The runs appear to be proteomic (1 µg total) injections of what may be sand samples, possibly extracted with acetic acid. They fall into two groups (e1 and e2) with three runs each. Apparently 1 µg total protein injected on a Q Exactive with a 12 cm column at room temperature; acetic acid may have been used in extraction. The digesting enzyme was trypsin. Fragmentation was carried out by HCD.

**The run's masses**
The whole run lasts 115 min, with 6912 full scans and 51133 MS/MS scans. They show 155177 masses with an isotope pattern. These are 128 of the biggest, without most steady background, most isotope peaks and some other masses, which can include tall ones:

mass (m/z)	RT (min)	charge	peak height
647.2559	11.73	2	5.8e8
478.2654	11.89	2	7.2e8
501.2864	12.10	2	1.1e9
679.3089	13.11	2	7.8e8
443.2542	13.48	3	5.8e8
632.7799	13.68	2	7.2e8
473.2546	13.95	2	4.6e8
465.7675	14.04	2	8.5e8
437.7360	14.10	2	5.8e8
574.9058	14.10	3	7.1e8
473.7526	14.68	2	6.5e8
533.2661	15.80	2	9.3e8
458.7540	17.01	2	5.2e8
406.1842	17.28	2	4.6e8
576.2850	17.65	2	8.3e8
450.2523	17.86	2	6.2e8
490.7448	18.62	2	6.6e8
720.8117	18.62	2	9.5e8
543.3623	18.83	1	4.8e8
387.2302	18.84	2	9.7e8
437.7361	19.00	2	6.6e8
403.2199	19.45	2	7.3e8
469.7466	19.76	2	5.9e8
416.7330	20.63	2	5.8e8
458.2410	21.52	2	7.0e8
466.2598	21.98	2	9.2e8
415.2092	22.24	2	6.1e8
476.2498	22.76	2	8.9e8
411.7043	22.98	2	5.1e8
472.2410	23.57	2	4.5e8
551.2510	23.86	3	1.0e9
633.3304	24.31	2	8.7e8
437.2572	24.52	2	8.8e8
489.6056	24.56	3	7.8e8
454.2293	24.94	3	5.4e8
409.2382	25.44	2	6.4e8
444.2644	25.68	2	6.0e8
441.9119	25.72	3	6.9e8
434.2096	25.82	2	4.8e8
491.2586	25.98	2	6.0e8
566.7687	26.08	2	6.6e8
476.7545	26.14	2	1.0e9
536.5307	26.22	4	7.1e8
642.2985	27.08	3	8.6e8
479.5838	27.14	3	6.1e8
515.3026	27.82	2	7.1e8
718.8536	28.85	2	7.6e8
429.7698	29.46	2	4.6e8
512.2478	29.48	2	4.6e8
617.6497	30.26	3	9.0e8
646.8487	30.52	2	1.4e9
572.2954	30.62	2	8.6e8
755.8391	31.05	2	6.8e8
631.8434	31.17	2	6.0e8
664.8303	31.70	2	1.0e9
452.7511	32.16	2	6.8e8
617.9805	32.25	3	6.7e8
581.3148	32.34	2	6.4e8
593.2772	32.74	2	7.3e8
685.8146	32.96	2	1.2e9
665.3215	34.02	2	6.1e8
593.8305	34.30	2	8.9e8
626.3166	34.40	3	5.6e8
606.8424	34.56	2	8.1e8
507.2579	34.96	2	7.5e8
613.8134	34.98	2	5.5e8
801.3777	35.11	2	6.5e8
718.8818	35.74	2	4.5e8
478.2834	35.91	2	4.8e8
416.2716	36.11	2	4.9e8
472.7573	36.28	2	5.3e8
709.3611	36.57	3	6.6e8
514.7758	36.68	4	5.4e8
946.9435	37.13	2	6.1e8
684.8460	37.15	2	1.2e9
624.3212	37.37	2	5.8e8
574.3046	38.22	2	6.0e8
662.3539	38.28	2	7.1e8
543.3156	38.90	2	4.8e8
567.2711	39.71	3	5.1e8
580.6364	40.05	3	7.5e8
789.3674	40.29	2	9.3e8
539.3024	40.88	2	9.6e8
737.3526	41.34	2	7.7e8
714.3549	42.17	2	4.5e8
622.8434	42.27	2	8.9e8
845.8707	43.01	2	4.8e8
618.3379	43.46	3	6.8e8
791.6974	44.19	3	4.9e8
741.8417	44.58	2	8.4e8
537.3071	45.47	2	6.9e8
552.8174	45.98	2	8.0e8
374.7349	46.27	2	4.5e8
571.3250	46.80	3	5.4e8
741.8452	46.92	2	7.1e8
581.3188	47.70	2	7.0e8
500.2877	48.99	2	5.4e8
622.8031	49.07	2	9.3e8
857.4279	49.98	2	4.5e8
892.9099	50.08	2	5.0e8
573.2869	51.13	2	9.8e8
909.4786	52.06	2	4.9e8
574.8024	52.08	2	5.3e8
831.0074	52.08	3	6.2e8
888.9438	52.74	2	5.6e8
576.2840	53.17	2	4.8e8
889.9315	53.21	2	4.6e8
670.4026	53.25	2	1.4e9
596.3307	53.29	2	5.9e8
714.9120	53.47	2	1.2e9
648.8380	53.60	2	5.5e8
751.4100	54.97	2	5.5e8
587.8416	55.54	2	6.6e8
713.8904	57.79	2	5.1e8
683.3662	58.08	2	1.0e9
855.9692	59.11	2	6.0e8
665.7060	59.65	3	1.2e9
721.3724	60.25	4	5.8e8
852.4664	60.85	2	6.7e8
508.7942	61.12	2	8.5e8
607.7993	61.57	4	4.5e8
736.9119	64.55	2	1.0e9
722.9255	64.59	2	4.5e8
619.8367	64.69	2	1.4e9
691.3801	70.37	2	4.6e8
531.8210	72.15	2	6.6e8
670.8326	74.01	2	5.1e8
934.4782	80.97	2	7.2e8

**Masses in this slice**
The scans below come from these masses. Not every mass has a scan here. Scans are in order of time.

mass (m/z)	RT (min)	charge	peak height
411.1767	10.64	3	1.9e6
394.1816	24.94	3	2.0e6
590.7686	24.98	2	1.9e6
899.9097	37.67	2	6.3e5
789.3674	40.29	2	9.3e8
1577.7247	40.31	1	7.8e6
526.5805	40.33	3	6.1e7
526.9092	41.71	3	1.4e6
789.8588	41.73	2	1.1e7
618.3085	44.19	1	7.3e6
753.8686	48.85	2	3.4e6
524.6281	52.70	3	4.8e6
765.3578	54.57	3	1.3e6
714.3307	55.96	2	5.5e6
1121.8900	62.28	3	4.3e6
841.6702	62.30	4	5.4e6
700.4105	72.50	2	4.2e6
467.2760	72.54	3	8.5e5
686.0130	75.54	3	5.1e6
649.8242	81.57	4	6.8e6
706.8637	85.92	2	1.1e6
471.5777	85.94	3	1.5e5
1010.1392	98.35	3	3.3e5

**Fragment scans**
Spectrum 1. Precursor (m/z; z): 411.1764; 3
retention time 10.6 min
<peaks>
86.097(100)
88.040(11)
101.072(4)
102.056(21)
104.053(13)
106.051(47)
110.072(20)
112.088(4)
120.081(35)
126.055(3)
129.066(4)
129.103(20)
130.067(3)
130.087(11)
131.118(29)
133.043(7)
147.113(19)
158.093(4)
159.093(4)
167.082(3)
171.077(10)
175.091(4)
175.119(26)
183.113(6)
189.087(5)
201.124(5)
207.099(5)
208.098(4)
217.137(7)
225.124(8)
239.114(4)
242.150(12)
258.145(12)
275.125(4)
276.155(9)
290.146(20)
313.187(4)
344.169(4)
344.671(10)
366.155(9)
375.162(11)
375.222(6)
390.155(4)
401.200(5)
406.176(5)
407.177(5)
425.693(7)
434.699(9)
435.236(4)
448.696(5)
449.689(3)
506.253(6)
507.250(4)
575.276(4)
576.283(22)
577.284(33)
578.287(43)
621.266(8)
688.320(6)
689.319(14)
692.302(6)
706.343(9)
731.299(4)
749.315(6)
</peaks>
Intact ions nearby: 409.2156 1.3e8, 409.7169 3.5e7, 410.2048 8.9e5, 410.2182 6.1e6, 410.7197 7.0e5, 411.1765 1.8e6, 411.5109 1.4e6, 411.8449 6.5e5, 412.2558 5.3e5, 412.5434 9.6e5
Interpreted peaks: y1-H2O+ = 88.040, Imm-E = 102.056, y1+ = 106.051, Imm-H = 110.072, Imm-F = 120.081, a2+ = 129.103, Imm-C(cam) = 133.043, y2-H2O+ = 189.087, y2+ = 207.099, b7-H2O++ = 366.155, b7++ = 375.162, b8++ = 448.696, b7-H2O+ = 731.299, b7+ = 749.315
Sequences that fit:
#1 VGC(+57.02)HHGTFETS (0.55)
#2 anything else (0.45)

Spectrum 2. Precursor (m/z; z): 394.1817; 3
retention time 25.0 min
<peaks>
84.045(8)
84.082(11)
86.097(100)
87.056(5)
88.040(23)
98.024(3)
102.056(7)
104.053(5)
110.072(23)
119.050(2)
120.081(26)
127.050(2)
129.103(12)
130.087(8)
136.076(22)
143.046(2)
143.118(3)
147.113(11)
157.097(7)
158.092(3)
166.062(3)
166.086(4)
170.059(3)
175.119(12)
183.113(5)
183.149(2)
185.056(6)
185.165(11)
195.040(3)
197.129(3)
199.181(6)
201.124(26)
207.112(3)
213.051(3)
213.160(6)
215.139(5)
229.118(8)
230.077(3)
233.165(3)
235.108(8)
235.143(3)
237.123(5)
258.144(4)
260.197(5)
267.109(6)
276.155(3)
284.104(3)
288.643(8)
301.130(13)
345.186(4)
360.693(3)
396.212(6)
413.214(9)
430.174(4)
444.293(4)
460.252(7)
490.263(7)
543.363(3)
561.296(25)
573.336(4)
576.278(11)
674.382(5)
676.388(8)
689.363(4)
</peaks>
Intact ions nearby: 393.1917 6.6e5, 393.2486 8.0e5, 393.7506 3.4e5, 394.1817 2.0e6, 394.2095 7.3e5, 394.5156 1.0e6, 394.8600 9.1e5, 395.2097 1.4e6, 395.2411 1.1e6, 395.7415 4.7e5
Interpreted peaks: Imm-E-H2O = 84.045, Imm-K-NH3 = 84.082, Imm-L/I = 86.097, Imm-N = 87.056, a1+ = 88.040, Imm-E = 102.056, Imm-H = 110.072, Imm-F = 120.081, y1-H2O+ = 129.103, y1-NH3+ = 130.087, Imm-Y = 136.076, y1+ = 147.113, y3++ = 207.112, b2-NH3+ = 213.051, b2+ = 230.077, y2-H2O+ = 258.144, HE internal = 267.109, y2+ = 276.155, y4++ = 288.643, YH internal = 301.130, y5++ = 345.186, y3+ = 413.214, YHE internal = 430.174, y4+ = 576.278, y5+ = 689.363
Sequences that fit:
#1 DNDFIYHEK (0.99)

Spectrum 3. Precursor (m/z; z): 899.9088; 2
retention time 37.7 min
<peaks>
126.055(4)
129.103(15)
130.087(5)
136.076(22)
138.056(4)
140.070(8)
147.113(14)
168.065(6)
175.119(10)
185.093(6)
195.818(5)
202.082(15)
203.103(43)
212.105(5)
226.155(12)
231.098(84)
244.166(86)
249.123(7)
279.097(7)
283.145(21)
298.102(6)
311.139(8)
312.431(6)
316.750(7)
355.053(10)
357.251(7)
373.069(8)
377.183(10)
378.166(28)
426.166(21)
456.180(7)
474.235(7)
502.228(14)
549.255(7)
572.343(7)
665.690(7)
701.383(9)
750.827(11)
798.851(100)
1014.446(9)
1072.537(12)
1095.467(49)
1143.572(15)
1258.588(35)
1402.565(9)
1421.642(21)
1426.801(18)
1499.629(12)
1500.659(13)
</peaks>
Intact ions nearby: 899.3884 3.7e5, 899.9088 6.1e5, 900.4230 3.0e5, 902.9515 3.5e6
Interpreted peaks: y1-H2O+ = 129.103, y1-NH3+ = 130.087, Imm-Y = 136.076, y1+ = 147.113, a2+ = 203.103, y2-H2O+ = 226.155, b2+ = 231.098, y2+ = 244.166, YD internal = 279.097, FY-CO internal = 283.145, FY internal = 311.139, y3+ = 357.251, b3+ = 378.166, FYD internal = 426.166, y5+ = 572.343, y6+ = 701.383, y9+ = 1072.537, y10+ = 1143.572, y11+ = 1258.588
Sequences that fit:
#1 TEFYDAENQENTIPK (0.99)

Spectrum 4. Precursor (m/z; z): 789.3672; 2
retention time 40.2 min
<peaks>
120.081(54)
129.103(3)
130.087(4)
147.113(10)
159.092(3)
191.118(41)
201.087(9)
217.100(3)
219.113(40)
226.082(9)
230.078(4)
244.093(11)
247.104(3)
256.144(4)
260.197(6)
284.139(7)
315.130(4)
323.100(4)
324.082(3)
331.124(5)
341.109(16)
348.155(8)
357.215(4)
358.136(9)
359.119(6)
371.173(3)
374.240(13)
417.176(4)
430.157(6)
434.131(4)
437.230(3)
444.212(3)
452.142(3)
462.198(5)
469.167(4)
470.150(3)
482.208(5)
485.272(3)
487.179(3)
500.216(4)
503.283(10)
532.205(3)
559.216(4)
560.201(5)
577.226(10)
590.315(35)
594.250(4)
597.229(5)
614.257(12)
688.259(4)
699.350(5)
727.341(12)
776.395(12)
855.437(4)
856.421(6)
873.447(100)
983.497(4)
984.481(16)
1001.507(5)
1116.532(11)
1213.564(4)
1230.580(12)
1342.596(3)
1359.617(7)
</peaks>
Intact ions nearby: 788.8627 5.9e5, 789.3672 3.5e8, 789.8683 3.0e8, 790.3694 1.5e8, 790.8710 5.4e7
Interpreted peaks: Imm-F = 120.081, y1-H2O+ = 129.103, y1-NH3+ = 130.087, y1+ = 147.113, Imm-W = 159.092, a2+ = 191.118, AE internal = 201.087, b2+ = 219.113, EN-H2O internal = 226.082, ND internal = 230.078, EN internal = 244.093, PW-CO internal = 256.144, y2+ = 260.197, PW internal = 284.139, AEN internal = 315.130, SEN internal = 331.124, END-H2O internal = 341.109, b3+ = 348.155, y3-NH3+ = 357.215, NDQ internal = 358.136, END internal = 359.119, PWS internal = 371.173, y3+ = 374.240, AEND internal = 430.157, y7++ = 437.230, SENI internal = 444.212, b4+ = 462.198, y4-H2O+ = 485.272, ENDQ internal = 487.179, PWSE internal = 500.216, y4+ = 503.283, b5-H2O+ = 559.216, b5-NH3+ = 560.201, b5+ = 577.226, y5+ = 590.315, PWSEN internal = 614.257, b6-NH3+ = 688.259, PWSENI internal = 727.341, y6+ = 776.395, y7-H2O+ = 855.437, y7-NH3+ = 856.421, y7+ = 873.447, y8-H2O+ = 983.497, y8-NH3+ = 984.481, y8+ = 1001.507, y9+ = 1116.532, y10+ = 1230.580, y11-NH3+ = 1342.596, y11+ = 1359.617
Sequences that fit:
#1 FAENDQPWSENIK (0.99)

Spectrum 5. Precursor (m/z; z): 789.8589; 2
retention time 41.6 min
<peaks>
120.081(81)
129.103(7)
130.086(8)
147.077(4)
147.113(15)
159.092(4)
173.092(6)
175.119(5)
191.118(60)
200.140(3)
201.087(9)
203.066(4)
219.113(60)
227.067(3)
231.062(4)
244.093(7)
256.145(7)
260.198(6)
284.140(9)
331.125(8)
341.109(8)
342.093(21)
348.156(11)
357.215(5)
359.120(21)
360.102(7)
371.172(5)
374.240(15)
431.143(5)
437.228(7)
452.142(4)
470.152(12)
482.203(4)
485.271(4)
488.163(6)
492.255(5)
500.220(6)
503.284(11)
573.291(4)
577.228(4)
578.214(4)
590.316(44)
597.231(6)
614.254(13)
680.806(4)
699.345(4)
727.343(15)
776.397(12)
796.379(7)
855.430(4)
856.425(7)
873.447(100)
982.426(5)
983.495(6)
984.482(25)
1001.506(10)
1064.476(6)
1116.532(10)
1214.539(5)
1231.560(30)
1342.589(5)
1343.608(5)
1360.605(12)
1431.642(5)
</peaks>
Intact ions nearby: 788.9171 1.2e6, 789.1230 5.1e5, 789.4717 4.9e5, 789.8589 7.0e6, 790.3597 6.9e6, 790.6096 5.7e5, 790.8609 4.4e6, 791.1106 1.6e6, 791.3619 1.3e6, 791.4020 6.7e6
Compared with scan 4, this peptide measures about 0.98 Da heavier. The peaks in common include scan 4's y3+, y4+, y5+, y6+, y7+, y7++, y8+ and y9+. Moved by the same mass: that scan's b5+ to 578.214, y10+ to 1231.560, y11+ to 1360.605.
Interpreted peaks: Imm-F = 120.081, y1-H2O+ = 129.103, y1-NH3+ = 130.086, y1+ = 147.113, Imm-W = 159.092, AE-CO internal = 173.092, a2+ = 191.118, AE internal = 201.087, N(+0.98)D-CO internal = 203.066, b2+ = 219.113, N(+0.98)D internal = 231.062, DQ internal = 244.093, PW-CO internal = 256.145, y2+ = 260.198, PW internal = 284.140, SEN internal = 331.125, EN(+0.98)D-H2O internal = 342.093, b3+ = 348.156, y3-NH3+ = 357.215, N(+0.98)DQ internal = 359.120, EN(+0.98)D internal = 360.102, PWS internal = 371.172, y3+ = 374.240, AEN(+0.98)D internal = 431.143, y7++ = 437.228, y4-H2O+ = 485.271, EN(+0.98)DQ internal = 488.163, y8-H2O++ = 492.255, y4+ = 503.284, y5-NH3+ = 573.291, b5+ = 578.214, y5+ = 590.316, PWSEN internal = 614.254, y11++ = 680.806, PWSENI internal = 727.343, y6+ = 776.397, y7-H2O+ = 855.430, y7-NH3+ = 856.425, y7+ = 873.447, y8-H2O+ = 983.495, y8-NH3+ = 984.482, y8+ = 1001.506, y9+ = 1116.532, y10-NH3+ = 1214.539, y10+ = 1231.560, y11-H2O+ = 1342.589, y11+ = 1360.605, y12+ = 1431.642
Sequences that fit:
#1 FAEN(+0.98)DQPWSENIK (0.99)

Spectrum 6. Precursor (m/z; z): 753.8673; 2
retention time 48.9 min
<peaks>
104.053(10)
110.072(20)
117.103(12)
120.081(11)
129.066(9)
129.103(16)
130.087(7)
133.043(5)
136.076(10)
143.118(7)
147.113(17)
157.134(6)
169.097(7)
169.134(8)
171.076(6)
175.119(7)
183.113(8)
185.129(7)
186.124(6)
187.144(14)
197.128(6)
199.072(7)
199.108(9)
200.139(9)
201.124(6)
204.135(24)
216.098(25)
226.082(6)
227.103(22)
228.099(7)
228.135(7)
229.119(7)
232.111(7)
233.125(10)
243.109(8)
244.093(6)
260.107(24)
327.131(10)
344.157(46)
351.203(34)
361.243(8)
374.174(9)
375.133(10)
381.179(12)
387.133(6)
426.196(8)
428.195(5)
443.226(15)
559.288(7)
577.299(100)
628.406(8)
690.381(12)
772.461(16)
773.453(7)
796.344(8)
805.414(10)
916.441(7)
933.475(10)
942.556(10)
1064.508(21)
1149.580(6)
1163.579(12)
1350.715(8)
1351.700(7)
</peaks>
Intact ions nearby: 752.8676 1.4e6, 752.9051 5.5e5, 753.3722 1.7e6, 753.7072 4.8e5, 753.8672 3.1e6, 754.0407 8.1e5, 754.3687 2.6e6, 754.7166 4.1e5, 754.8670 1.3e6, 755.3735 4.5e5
Interpreted peaks: Imm-M = 104.053, Imm-F = 120.081, y1-H2O+ = 129.103, y1-NH3+ = 130.087, y1+ = 147.113, y2-H2O+ = 186.124, b2-NH3+ = 199.072, PE-CO internal = 199.108, QV-CO internal = 200.139, DI-CO internal = 201.124, y2+ = 204.135, b2+ = 216.098, PE internal = 227.103, QV internal = 228.135, DI internal = 229.119, MQ-CO internal = 232.111, NQ internal = 243.109, QD internal = 244.093, MQ internal = 260.107, b3-NH3+ = 327.131, b3+ = 344.157, y3+ = 351.203, PEF internal = 374.174, MQD internal = 375.133, b4-NH3+ = 426.196, b4+ = 443.226, y5-H2O+ = 559.288, y5+ = 577.299, y6+ = 690.381, y7+ = 805.414, y8-NH3+ = 916.441, y8+ = 933.475, y9+ = 1064.508, y10+ = 1163.579
Sequences that fit:
#1 TNQVMQDIPEFGK (0.99)

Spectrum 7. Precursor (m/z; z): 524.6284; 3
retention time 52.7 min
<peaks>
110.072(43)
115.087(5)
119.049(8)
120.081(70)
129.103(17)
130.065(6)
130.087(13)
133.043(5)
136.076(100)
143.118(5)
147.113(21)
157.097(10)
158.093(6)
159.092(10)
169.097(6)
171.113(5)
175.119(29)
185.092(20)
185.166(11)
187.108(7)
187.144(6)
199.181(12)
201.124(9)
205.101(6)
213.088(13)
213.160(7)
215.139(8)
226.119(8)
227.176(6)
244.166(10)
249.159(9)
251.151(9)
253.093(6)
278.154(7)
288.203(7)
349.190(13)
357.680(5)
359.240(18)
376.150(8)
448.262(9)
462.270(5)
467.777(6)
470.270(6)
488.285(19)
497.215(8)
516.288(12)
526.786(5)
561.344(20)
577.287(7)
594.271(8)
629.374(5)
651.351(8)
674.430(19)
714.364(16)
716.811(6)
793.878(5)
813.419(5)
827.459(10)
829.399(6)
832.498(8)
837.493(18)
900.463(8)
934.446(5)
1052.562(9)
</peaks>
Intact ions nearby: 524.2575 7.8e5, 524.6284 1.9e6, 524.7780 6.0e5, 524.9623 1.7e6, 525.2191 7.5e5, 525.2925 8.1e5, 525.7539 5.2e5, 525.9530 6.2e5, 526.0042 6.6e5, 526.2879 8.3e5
Interpreted peaks: Imm-H = 110.072, y1-NH3+ = 158.093, y1+ = 175.119, a2+ = 187.108, y4+ = 516.288, y5+ = 629.374
Sequences that fit:
#1 VDHLVIEHINVQR (0.55)
#2 anything else (0.45)

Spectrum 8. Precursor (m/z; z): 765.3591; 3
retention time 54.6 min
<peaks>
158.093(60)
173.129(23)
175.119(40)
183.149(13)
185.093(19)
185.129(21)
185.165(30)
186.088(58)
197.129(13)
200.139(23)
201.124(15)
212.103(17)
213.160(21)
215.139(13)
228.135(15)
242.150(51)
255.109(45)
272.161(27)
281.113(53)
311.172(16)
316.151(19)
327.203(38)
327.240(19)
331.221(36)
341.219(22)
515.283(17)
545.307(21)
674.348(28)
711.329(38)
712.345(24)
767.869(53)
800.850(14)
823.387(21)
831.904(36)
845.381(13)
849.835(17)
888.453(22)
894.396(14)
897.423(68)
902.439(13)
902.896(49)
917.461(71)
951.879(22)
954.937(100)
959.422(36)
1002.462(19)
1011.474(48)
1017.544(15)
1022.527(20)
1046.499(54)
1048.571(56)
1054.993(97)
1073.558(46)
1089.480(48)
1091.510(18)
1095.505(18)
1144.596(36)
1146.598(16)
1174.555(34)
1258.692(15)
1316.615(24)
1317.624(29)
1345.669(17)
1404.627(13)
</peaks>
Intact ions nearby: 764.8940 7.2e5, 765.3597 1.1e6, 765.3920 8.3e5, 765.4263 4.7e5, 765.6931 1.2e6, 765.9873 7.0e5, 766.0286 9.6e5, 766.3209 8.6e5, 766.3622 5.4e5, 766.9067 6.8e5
Interpreted peaks: a2+ = 158.093, SL-CO internal = 173.129, y1+ = 175.119, b2+ = 186.088, LT-H2O internal = 197.129, SL internal = 201.124, LT internal = 215.139, QL internal = 242.150, b3-H2O+ = 255.109, ASL internal = 272.161, SLD internal = 316.151, y2+ = 331.221, y12++ = 711.329, y13++ = 767.869, y14-NH3++ = 823.387, y14++ = 831.904, y7-NH3+ = 845.381, y15++ = 897.423, y16++ = 954.937, y17++ = 1011.474, y18++ = 1054.993, b10+ = 1089.480, y11-H2O+ = 1316.615, y11-H2O+ M+1 = 1317.624, y12-NH3+ = 1404.627
Sequences that fit:
#1 NASLDMQLSELTEASEEDRR (0.99)

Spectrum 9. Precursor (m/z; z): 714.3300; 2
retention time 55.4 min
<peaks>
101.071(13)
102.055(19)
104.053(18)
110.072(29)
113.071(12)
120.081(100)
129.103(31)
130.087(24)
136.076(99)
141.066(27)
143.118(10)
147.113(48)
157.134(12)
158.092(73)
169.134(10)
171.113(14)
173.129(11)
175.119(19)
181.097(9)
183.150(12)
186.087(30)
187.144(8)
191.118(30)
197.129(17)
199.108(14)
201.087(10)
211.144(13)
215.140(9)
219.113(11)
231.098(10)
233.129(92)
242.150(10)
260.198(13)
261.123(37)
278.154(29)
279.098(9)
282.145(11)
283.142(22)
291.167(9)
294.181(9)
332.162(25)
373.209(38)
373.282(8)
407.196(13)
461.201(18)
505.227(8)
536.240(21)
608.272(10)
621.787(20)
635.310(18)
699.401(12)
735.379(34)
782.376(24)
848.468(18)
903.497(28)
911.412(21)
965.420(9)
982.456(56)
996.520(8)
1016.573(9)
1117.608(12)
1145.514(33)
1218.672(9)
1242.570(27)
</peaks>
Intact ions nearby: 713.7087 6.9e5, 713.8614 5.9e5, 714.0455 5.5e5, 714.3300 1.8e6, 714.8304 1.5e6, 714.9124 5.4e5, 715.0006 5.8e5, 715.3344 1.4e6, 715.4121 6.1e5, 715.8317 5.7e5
Interpreted peaks: Imm-E = 102.055, Imm-M = 104.053, Imm-F = 120.081, y1-H2O+ = 129.103, y1-NH3+ = 130.087, Imm-Y = 136.076, y1+ = 147.113, a2+ = 158.092, b2+ = 186.087, AE internal = 201.087, PY-CO internal = 233.129, PY internal = 261.123, y2+ = 278.154, b3+ = 283.142, APY internal = 332.162, y3+ = 407.196, PYAE internal = 461.201, EFVE internal = 505.227, y4+ = 536.240, PYAEF internal = 608.272, y10++ = 621.787, y5+ = 635.310, y6+ = 782.376, y7+ = 911.412, y8-NH3+ = 965.420, y8+ = 982.456, y9+ = 1145.514, y10+ = 1242.570
Sequences that fit:
#1 NAPYAEFVEEMK (0.99)

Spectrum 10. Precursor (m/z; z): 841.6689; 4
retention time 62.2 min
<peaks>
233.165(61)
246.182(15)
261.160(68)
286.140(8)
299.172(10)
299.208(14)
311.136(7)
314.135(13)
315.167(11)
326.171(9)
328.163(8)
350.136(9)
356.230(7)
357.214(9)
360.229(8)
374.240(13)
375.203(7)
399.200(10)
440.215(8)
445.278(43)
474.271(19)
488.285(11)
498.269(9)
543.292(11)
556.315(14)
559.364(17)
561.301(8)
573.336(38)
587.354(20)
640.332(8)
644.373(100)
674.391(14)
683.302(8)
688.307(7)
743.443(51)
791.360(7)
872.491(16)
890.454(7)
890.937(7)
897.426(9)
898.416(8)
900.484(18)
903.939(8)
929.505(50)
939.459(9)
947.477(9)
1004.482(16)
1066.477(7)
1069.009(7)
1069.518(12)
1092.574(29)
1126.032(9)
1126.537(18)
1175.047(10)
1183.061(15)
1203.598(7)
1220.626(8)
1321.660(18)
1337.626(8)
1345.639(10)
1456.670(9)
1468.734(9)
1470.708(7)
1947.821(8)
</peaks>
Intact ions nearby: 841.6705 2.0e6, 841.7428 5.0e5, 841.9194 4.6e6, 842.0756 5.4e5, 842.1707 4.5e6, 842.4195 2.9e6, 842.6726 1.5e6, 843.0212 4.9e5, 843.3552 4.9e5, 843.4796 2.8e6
Interpreted peaks: a2+ = 233.165, y2+ = 246.182, b2+ = 261.160, GEV internal = 286.140, VAQ internal = 299.172, SPE internal = 314.135, GGIS internal = 315.167, PEV internal = 326.171, VNN internal = 328.163, YGE internal = 350.136, y3-H2O+ = 356.230, y3-NH3+ = 357.214, b3+ = 360.229, y3+ = 374.240, AQAQ internal = 399.200, PEVN internal = 440.215, y4+ = 445.278, b5+ = 474.271, y5-NH3+ = 556.315, a6+ = 559.364, y5+ = 573.336, b6+ = 587.354, y6+ = 644.373, b7+ = 674.391, PEVNNE internal = 683.302, y7+ = 743.443, y8+ = 872.491, y24+++ = 897.426, b9+ = 900.484, y9+ = 929.505, b18-H2O++ = 939.459, y18++ = 1004.482, y19++ = 1069.009, y19++ M+1 = 1069.518, y10+ = 1092.574, y20++ = 1126.032, y20++ M+1 = 1126.537, y21++ = 1183.061, y11-NH3+ = 1203.598, y11+ = 1220.626, y12+ = 1321.660, y24++ = 1345.639, y13+ = 1468.734
Sequences that fit:
#1 IFVGGISPEVNNEDLSSHFTQYGEVAQAQVK (0.99)

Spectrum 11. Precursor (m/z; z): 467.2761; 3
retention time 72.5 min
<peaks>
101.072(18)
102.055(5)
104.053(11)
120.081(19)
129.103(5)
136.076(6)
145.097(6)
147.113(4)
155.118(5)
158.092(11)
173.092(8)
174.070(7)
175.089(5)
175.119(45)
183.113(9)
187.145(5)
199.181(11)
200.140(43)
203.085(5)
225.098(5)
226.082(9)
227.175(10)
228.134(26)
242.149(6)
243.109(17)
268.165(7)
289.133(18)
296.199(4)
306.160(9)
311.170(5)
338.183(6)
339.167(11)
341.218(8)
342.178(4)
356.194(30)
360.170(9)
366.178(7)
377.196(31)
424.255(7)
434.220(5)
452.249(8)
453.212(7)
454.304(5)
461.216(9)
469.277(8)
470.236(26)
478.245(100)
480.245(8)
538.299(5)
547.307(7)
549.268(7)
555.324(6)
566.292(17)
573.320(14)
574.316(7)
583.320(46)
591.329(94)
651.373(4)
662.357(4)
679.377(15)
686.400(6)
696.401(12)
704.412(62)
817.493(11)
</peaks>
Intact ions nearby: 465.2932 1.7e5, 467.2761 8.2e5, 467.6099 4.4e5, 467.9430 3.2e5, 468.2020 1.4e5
Interpreted peaks: Imm-Q = 101.072, Imm-M = 104.053, TA-CO internal = 145.097, y1-NH3+ = 158.092, TA internal = 173.092, AM-CO internal = 175.089, y1+ = 175.119, LL-CO internal = 199.181, a2+ = 200.140, AM internal = 203.085, LL internal = 227.175, b2+ = 228.134, LQ internal = 242.149, QN internal = 243.109, y2-NH3+ = 289.133, y2+ = 306.160, b3-H2O+ = 338.183, b3-NH3+ = 339.167, NLL internal = 341.218, b3+ = 356.194, y3-NH3+ = 360.170, y3+ = 377.196, b4-NH3+ = 453.212, NLLI internal = 454.304, y4-NH3+ = 461.216, LQNL internal = 469.277, b4+ = 470.236, y4+ = 478.245, a5+ = 555.324, b5-NH3+ = 566.292, y5-H2O+ = 573.320, b5+ = 583.320, y5+ = 591.329, b6-NH3+ = 679.377, y6-H2O+ = 686.400, b6+ = 696.401, y6+ = 704.412, y7+ = 817.493
Sequences that fit:
#1 NLQNLLILTAMR (0.99)

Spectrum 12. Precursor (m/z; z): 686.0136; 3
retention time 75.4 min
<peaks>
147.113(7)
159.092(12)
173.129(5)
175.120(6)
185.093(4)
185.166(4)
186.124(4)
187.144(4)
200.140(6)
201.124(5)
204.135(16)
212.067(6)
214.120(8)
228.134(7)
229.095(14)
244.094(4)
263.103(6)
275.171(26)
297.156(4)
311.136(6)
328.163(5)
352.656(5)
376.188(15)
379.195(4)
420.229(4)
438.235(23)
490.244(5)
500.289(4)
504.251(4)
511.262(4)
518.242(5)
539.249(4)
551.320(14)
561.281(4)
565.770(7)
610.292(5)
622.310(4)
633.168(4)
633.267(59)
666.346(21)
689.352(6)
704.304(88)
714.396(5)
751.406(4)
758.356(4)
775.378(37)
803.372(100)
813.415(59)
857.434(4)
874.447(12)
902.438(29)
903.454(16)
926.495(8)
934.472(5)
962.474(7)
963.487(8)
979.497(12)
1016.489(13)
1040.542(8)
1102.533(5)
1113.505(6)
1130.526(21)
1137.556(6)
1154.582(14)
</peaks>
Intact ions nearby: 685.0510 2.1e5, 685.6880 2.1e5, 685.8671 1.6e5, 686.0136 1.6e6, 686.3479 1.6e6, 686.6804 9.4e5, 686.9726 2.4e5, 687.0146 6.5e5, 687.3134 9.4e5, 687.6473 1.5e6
Interpreted peaks: y1+ = 147.113, y2-H2O+ = 186.124, NI-CO internal = 200.140, y2+ = 204.135, VN internal = 214.120, NI internal = 228.134, NN internal = 229.095, FD internal = 263.103, y3+ = 275.171, VNN internal = 328.163, b6++ = 352.656, IFD internal = 376.188, y4+ = 438.235, a4+ = 490.244, b4+ = 518.242, FDLY internal = 539.249, y5+ = 551.320, b10++ = 565.770, b11++ = 622.310, b5+ = 633.267, y6+ = 666.346, b6+ = 704.304, a7+ = 775.378, b7+ = 803.372, y7+ = 813.415, a8+ = 874.447, b8+ = 902.438, y8+ = 926.495, b9+ = 1016.489, y9+ = 1040.542, a10+ = 1102.533, b10-NH3+ = 1113.505, b10+ = 1130.526, y10-NH3+ = 1137.556, y10+ = 1154.582
Sequences that fit:
#1 RETMDAVVNNIFDLYAGK (0.99)

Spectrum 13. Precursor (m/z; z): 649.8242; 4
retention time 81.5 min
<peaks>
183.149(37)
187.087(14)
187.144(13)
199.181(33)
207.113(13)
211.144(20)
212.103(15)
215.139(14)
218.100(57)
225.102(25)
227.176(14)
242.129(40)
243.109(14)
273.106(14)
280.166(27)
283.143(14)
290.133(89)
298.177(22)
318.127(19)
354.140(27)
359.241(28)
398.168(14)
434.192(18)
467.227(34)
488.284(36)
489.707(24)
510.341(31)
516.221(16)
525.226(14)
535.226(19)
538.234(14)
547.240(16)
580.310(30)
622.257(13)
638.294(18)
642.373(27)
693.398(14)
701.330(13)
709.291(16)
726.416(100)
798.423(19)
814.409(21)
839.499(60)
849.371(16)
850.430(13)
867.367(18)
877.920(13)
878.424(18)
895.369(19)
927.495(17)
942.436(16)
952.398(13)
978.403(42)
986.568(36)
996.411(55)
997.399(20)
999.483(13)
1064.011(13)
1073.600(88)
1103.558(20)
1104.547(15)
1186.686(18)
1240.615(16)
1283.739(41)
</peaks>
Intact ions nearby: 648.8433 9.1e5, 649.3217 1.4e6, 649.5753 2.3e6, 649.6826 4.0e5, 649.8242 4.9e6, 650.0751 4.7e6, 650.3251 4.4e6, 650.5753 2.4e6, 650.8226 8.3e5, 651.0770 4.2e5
Interpreted peaks: y3++ = 187.144, PLS-H2O internal = 280.166, PNA internal = 283.143, a2+ = 290.133, PLS internal = 298.177, b2+ = 318.127, SEH internal = 354.140, PNAD internal = 398.168, ISEH internal = 467.227, y4+ = 510.341, PNADH internal = 535.226, PNADHS internal = 622.257, y11++ = 642.373, y6+ = 726.416, y7+ = 839.499, y8+ = 986.568, y9+ = 1073.600, y10+ = 1186.686, y11+ = 1283.739
Sequences that fit:
#1 WMPNADHSSWTPLSFISEHLLK (0.90)
Another precursor seems to contribute: LLNQELEFETHHAAYFYEAIR, charge 4, m/z 649.32; its peaks: b2+ = 227.176, y3+ = 359.241, y4+ = 488.284, y9+ = 1103.558, y10+ = 1240.615

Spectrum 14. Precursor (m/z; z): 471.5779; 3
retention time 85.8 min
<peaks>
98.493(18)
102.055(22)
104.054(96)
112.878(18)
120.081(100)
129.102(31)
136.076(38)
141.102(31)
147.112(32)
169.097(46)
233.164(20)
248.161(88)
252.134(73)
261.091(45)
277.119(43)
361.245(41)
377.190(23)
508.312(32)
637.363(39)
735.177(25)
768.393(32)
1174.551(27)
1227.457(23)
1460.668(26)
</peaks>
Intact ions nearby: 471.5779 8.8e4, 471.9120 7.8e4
Interpreted peaks: Imm-E = 102.055, Imm-M = 104.054, Imm-F = 120.081, y1-H2O+ = 129.102, PA-CO internal = 141.102, y1+ = 147.112, PA internal = 169.097, y2+ = 248.161, ME internal = 261.091, EF internal = 277.119, y3+ = 361.245, y4+ = 508.312, y5+ = 637.363, y6+ = 768.393
Sequences that fit:
#1 FDPATLMEFITK (0.99)

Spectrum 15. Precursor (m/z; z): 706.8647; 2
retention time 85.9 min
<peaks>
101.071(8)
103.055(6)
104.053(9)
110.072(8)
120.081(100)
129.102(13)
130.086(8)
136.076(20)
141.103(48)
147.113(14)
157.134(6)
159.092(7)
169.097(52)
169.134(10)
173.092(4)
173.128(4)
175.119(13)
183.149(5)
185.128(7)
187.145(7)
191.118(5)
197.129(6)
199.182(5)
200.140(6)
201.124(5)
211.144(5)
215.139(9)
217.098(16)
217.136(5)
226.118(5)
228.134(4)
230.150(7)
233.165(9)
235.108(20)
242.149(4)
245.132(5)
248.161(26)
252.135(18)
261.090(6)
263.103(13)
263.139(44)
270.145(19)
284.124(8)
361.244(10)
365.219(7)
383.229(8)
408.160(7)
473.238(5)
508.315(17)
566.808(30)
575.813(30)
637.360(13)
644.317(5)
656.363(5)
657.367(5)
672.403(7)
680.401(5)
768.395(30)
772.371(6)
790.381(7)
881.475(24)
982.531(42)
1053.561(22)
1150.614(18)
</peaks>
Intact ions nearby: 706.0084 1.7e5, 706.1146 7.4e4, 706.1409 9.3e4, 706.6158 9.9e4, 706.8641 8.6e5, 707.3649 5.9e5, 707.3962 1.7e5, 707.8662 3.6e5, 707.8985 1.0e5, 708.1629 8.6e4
The same neutral mass as scan 14, in a different charge state and at about the same time. Shared peaks include scan 14's y1+, y2+, y3+, y4+, y5+ and y6+.
Interpreted peaks: Imm-M = 104.053, Imm-F = 120.081, y1-H2O+ = 129.102, y1-NH3+ = 130.086, PA-CO internal = 141.103, y1+ = 147.113, PA internal = 169.097, AT internal = 173.092, TL-CO internal = 187.145, TL-H2O internal = 197.129, TL internal = 215.139, LM-CO internal = 217.136, y2-H2O+ = 230.150, a2+ = 235.108, LM internal = 245.132, y2+ = 248.161, PAT-H2O internal = 252.135, ME internal = 261.090, b2+ = 263.103, PAT internal = 270.145, DPA internal = 284.124, y3+ = 361.244, PATL internal = 383.229, MEF internal = 408.160, y4+ = 508.315, y10-H2O++ = 566.808, y10++ = 575.813, y5+ = 637.360, y6+ = 768.395, y7+ = 881.475, y8+ = 982.531, y9+ = 1053.561, y10+ = 1150.614
Sequences that fit:
#1 FDPATLMEFITK (0.99)

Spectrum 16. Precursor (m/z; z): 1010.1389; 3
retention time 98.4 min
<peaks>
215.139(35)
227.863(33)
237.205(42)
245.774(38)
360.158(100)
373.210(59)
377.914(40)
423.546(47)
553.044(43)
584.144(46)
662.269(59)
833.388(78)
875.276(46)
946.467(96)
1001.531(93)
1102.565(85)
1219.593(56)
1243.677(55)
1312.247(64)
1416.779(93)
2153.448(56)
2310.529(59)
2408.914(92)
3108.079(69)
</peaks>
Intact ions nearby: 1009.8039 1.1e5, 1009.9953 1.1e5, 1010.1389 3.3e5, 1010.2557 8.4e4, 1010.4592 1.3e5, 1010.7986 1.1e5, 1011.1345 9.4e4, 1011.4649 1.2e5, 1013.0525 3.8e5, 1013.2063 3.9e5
Interpreted peaks: y3+ = 373.210, y8+ = 833.388, y9+ = 946.467, y11+ = 1102.565
Sequences that fit:
#1 DIADGNYATTMGLDGWMLGVLTAGAC(+57.02)PEK picked at isotope +1 (0.60)
#2 anything else (0.40)

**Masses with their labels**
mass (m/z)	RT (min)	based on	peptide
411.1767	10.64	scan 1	VGC(+57.02)HHGTFETS (uncertain)
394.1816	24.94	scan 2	DNDFIYHEK
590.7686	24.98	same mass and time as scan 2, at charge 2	DNDFIYHEK
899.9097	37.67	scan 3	TEFYDAENQENTIPK
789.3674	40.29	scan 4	FAENDQPWSENIK
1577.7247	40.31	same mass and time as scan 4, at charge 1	FAENDQPWSENIK
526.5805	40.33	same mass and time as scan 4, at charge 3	FAENDQPWSENIK
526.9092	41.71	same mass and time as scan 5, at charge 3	FAEN(+0.98)DQPWSENIK
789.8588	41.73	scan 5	FAEN(+0.98)DQPWSENIK
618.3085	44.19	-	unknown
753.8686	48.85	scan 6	TNQVMQDIPEFGK
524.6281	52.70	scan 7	VDHLVIEHINVQR (uncertain)
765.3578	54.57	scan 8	NASLDMQLSELTEASEEDRR
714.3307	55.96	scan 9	NAPYAEFVEEMK
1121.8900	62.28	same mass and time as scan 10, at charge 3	IFVGGISPEVNNEDLSSHFTQYGEVAQAQVK
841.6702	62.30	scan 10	IFVGGISPEVNNEDLSSHFTQYGEVAQAQVK
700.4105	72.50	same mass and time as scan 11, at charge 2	NLQNLLILTAMR
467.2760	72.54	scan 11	NLQNLLILTAMR
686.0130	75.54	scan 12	RETMDAVVNNIFDLYAGK
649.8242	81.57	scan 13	WMPNADHSSWTPLSFISEHLLK
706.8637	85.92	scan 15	FDPATLMEFITK
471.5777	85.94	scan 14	FDPATLMEFITK
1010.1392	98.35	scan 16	DIADGNYATTMGLDGWMLGVLTAGAC(+57.02)PEK picked at isotope +1 (uncertain)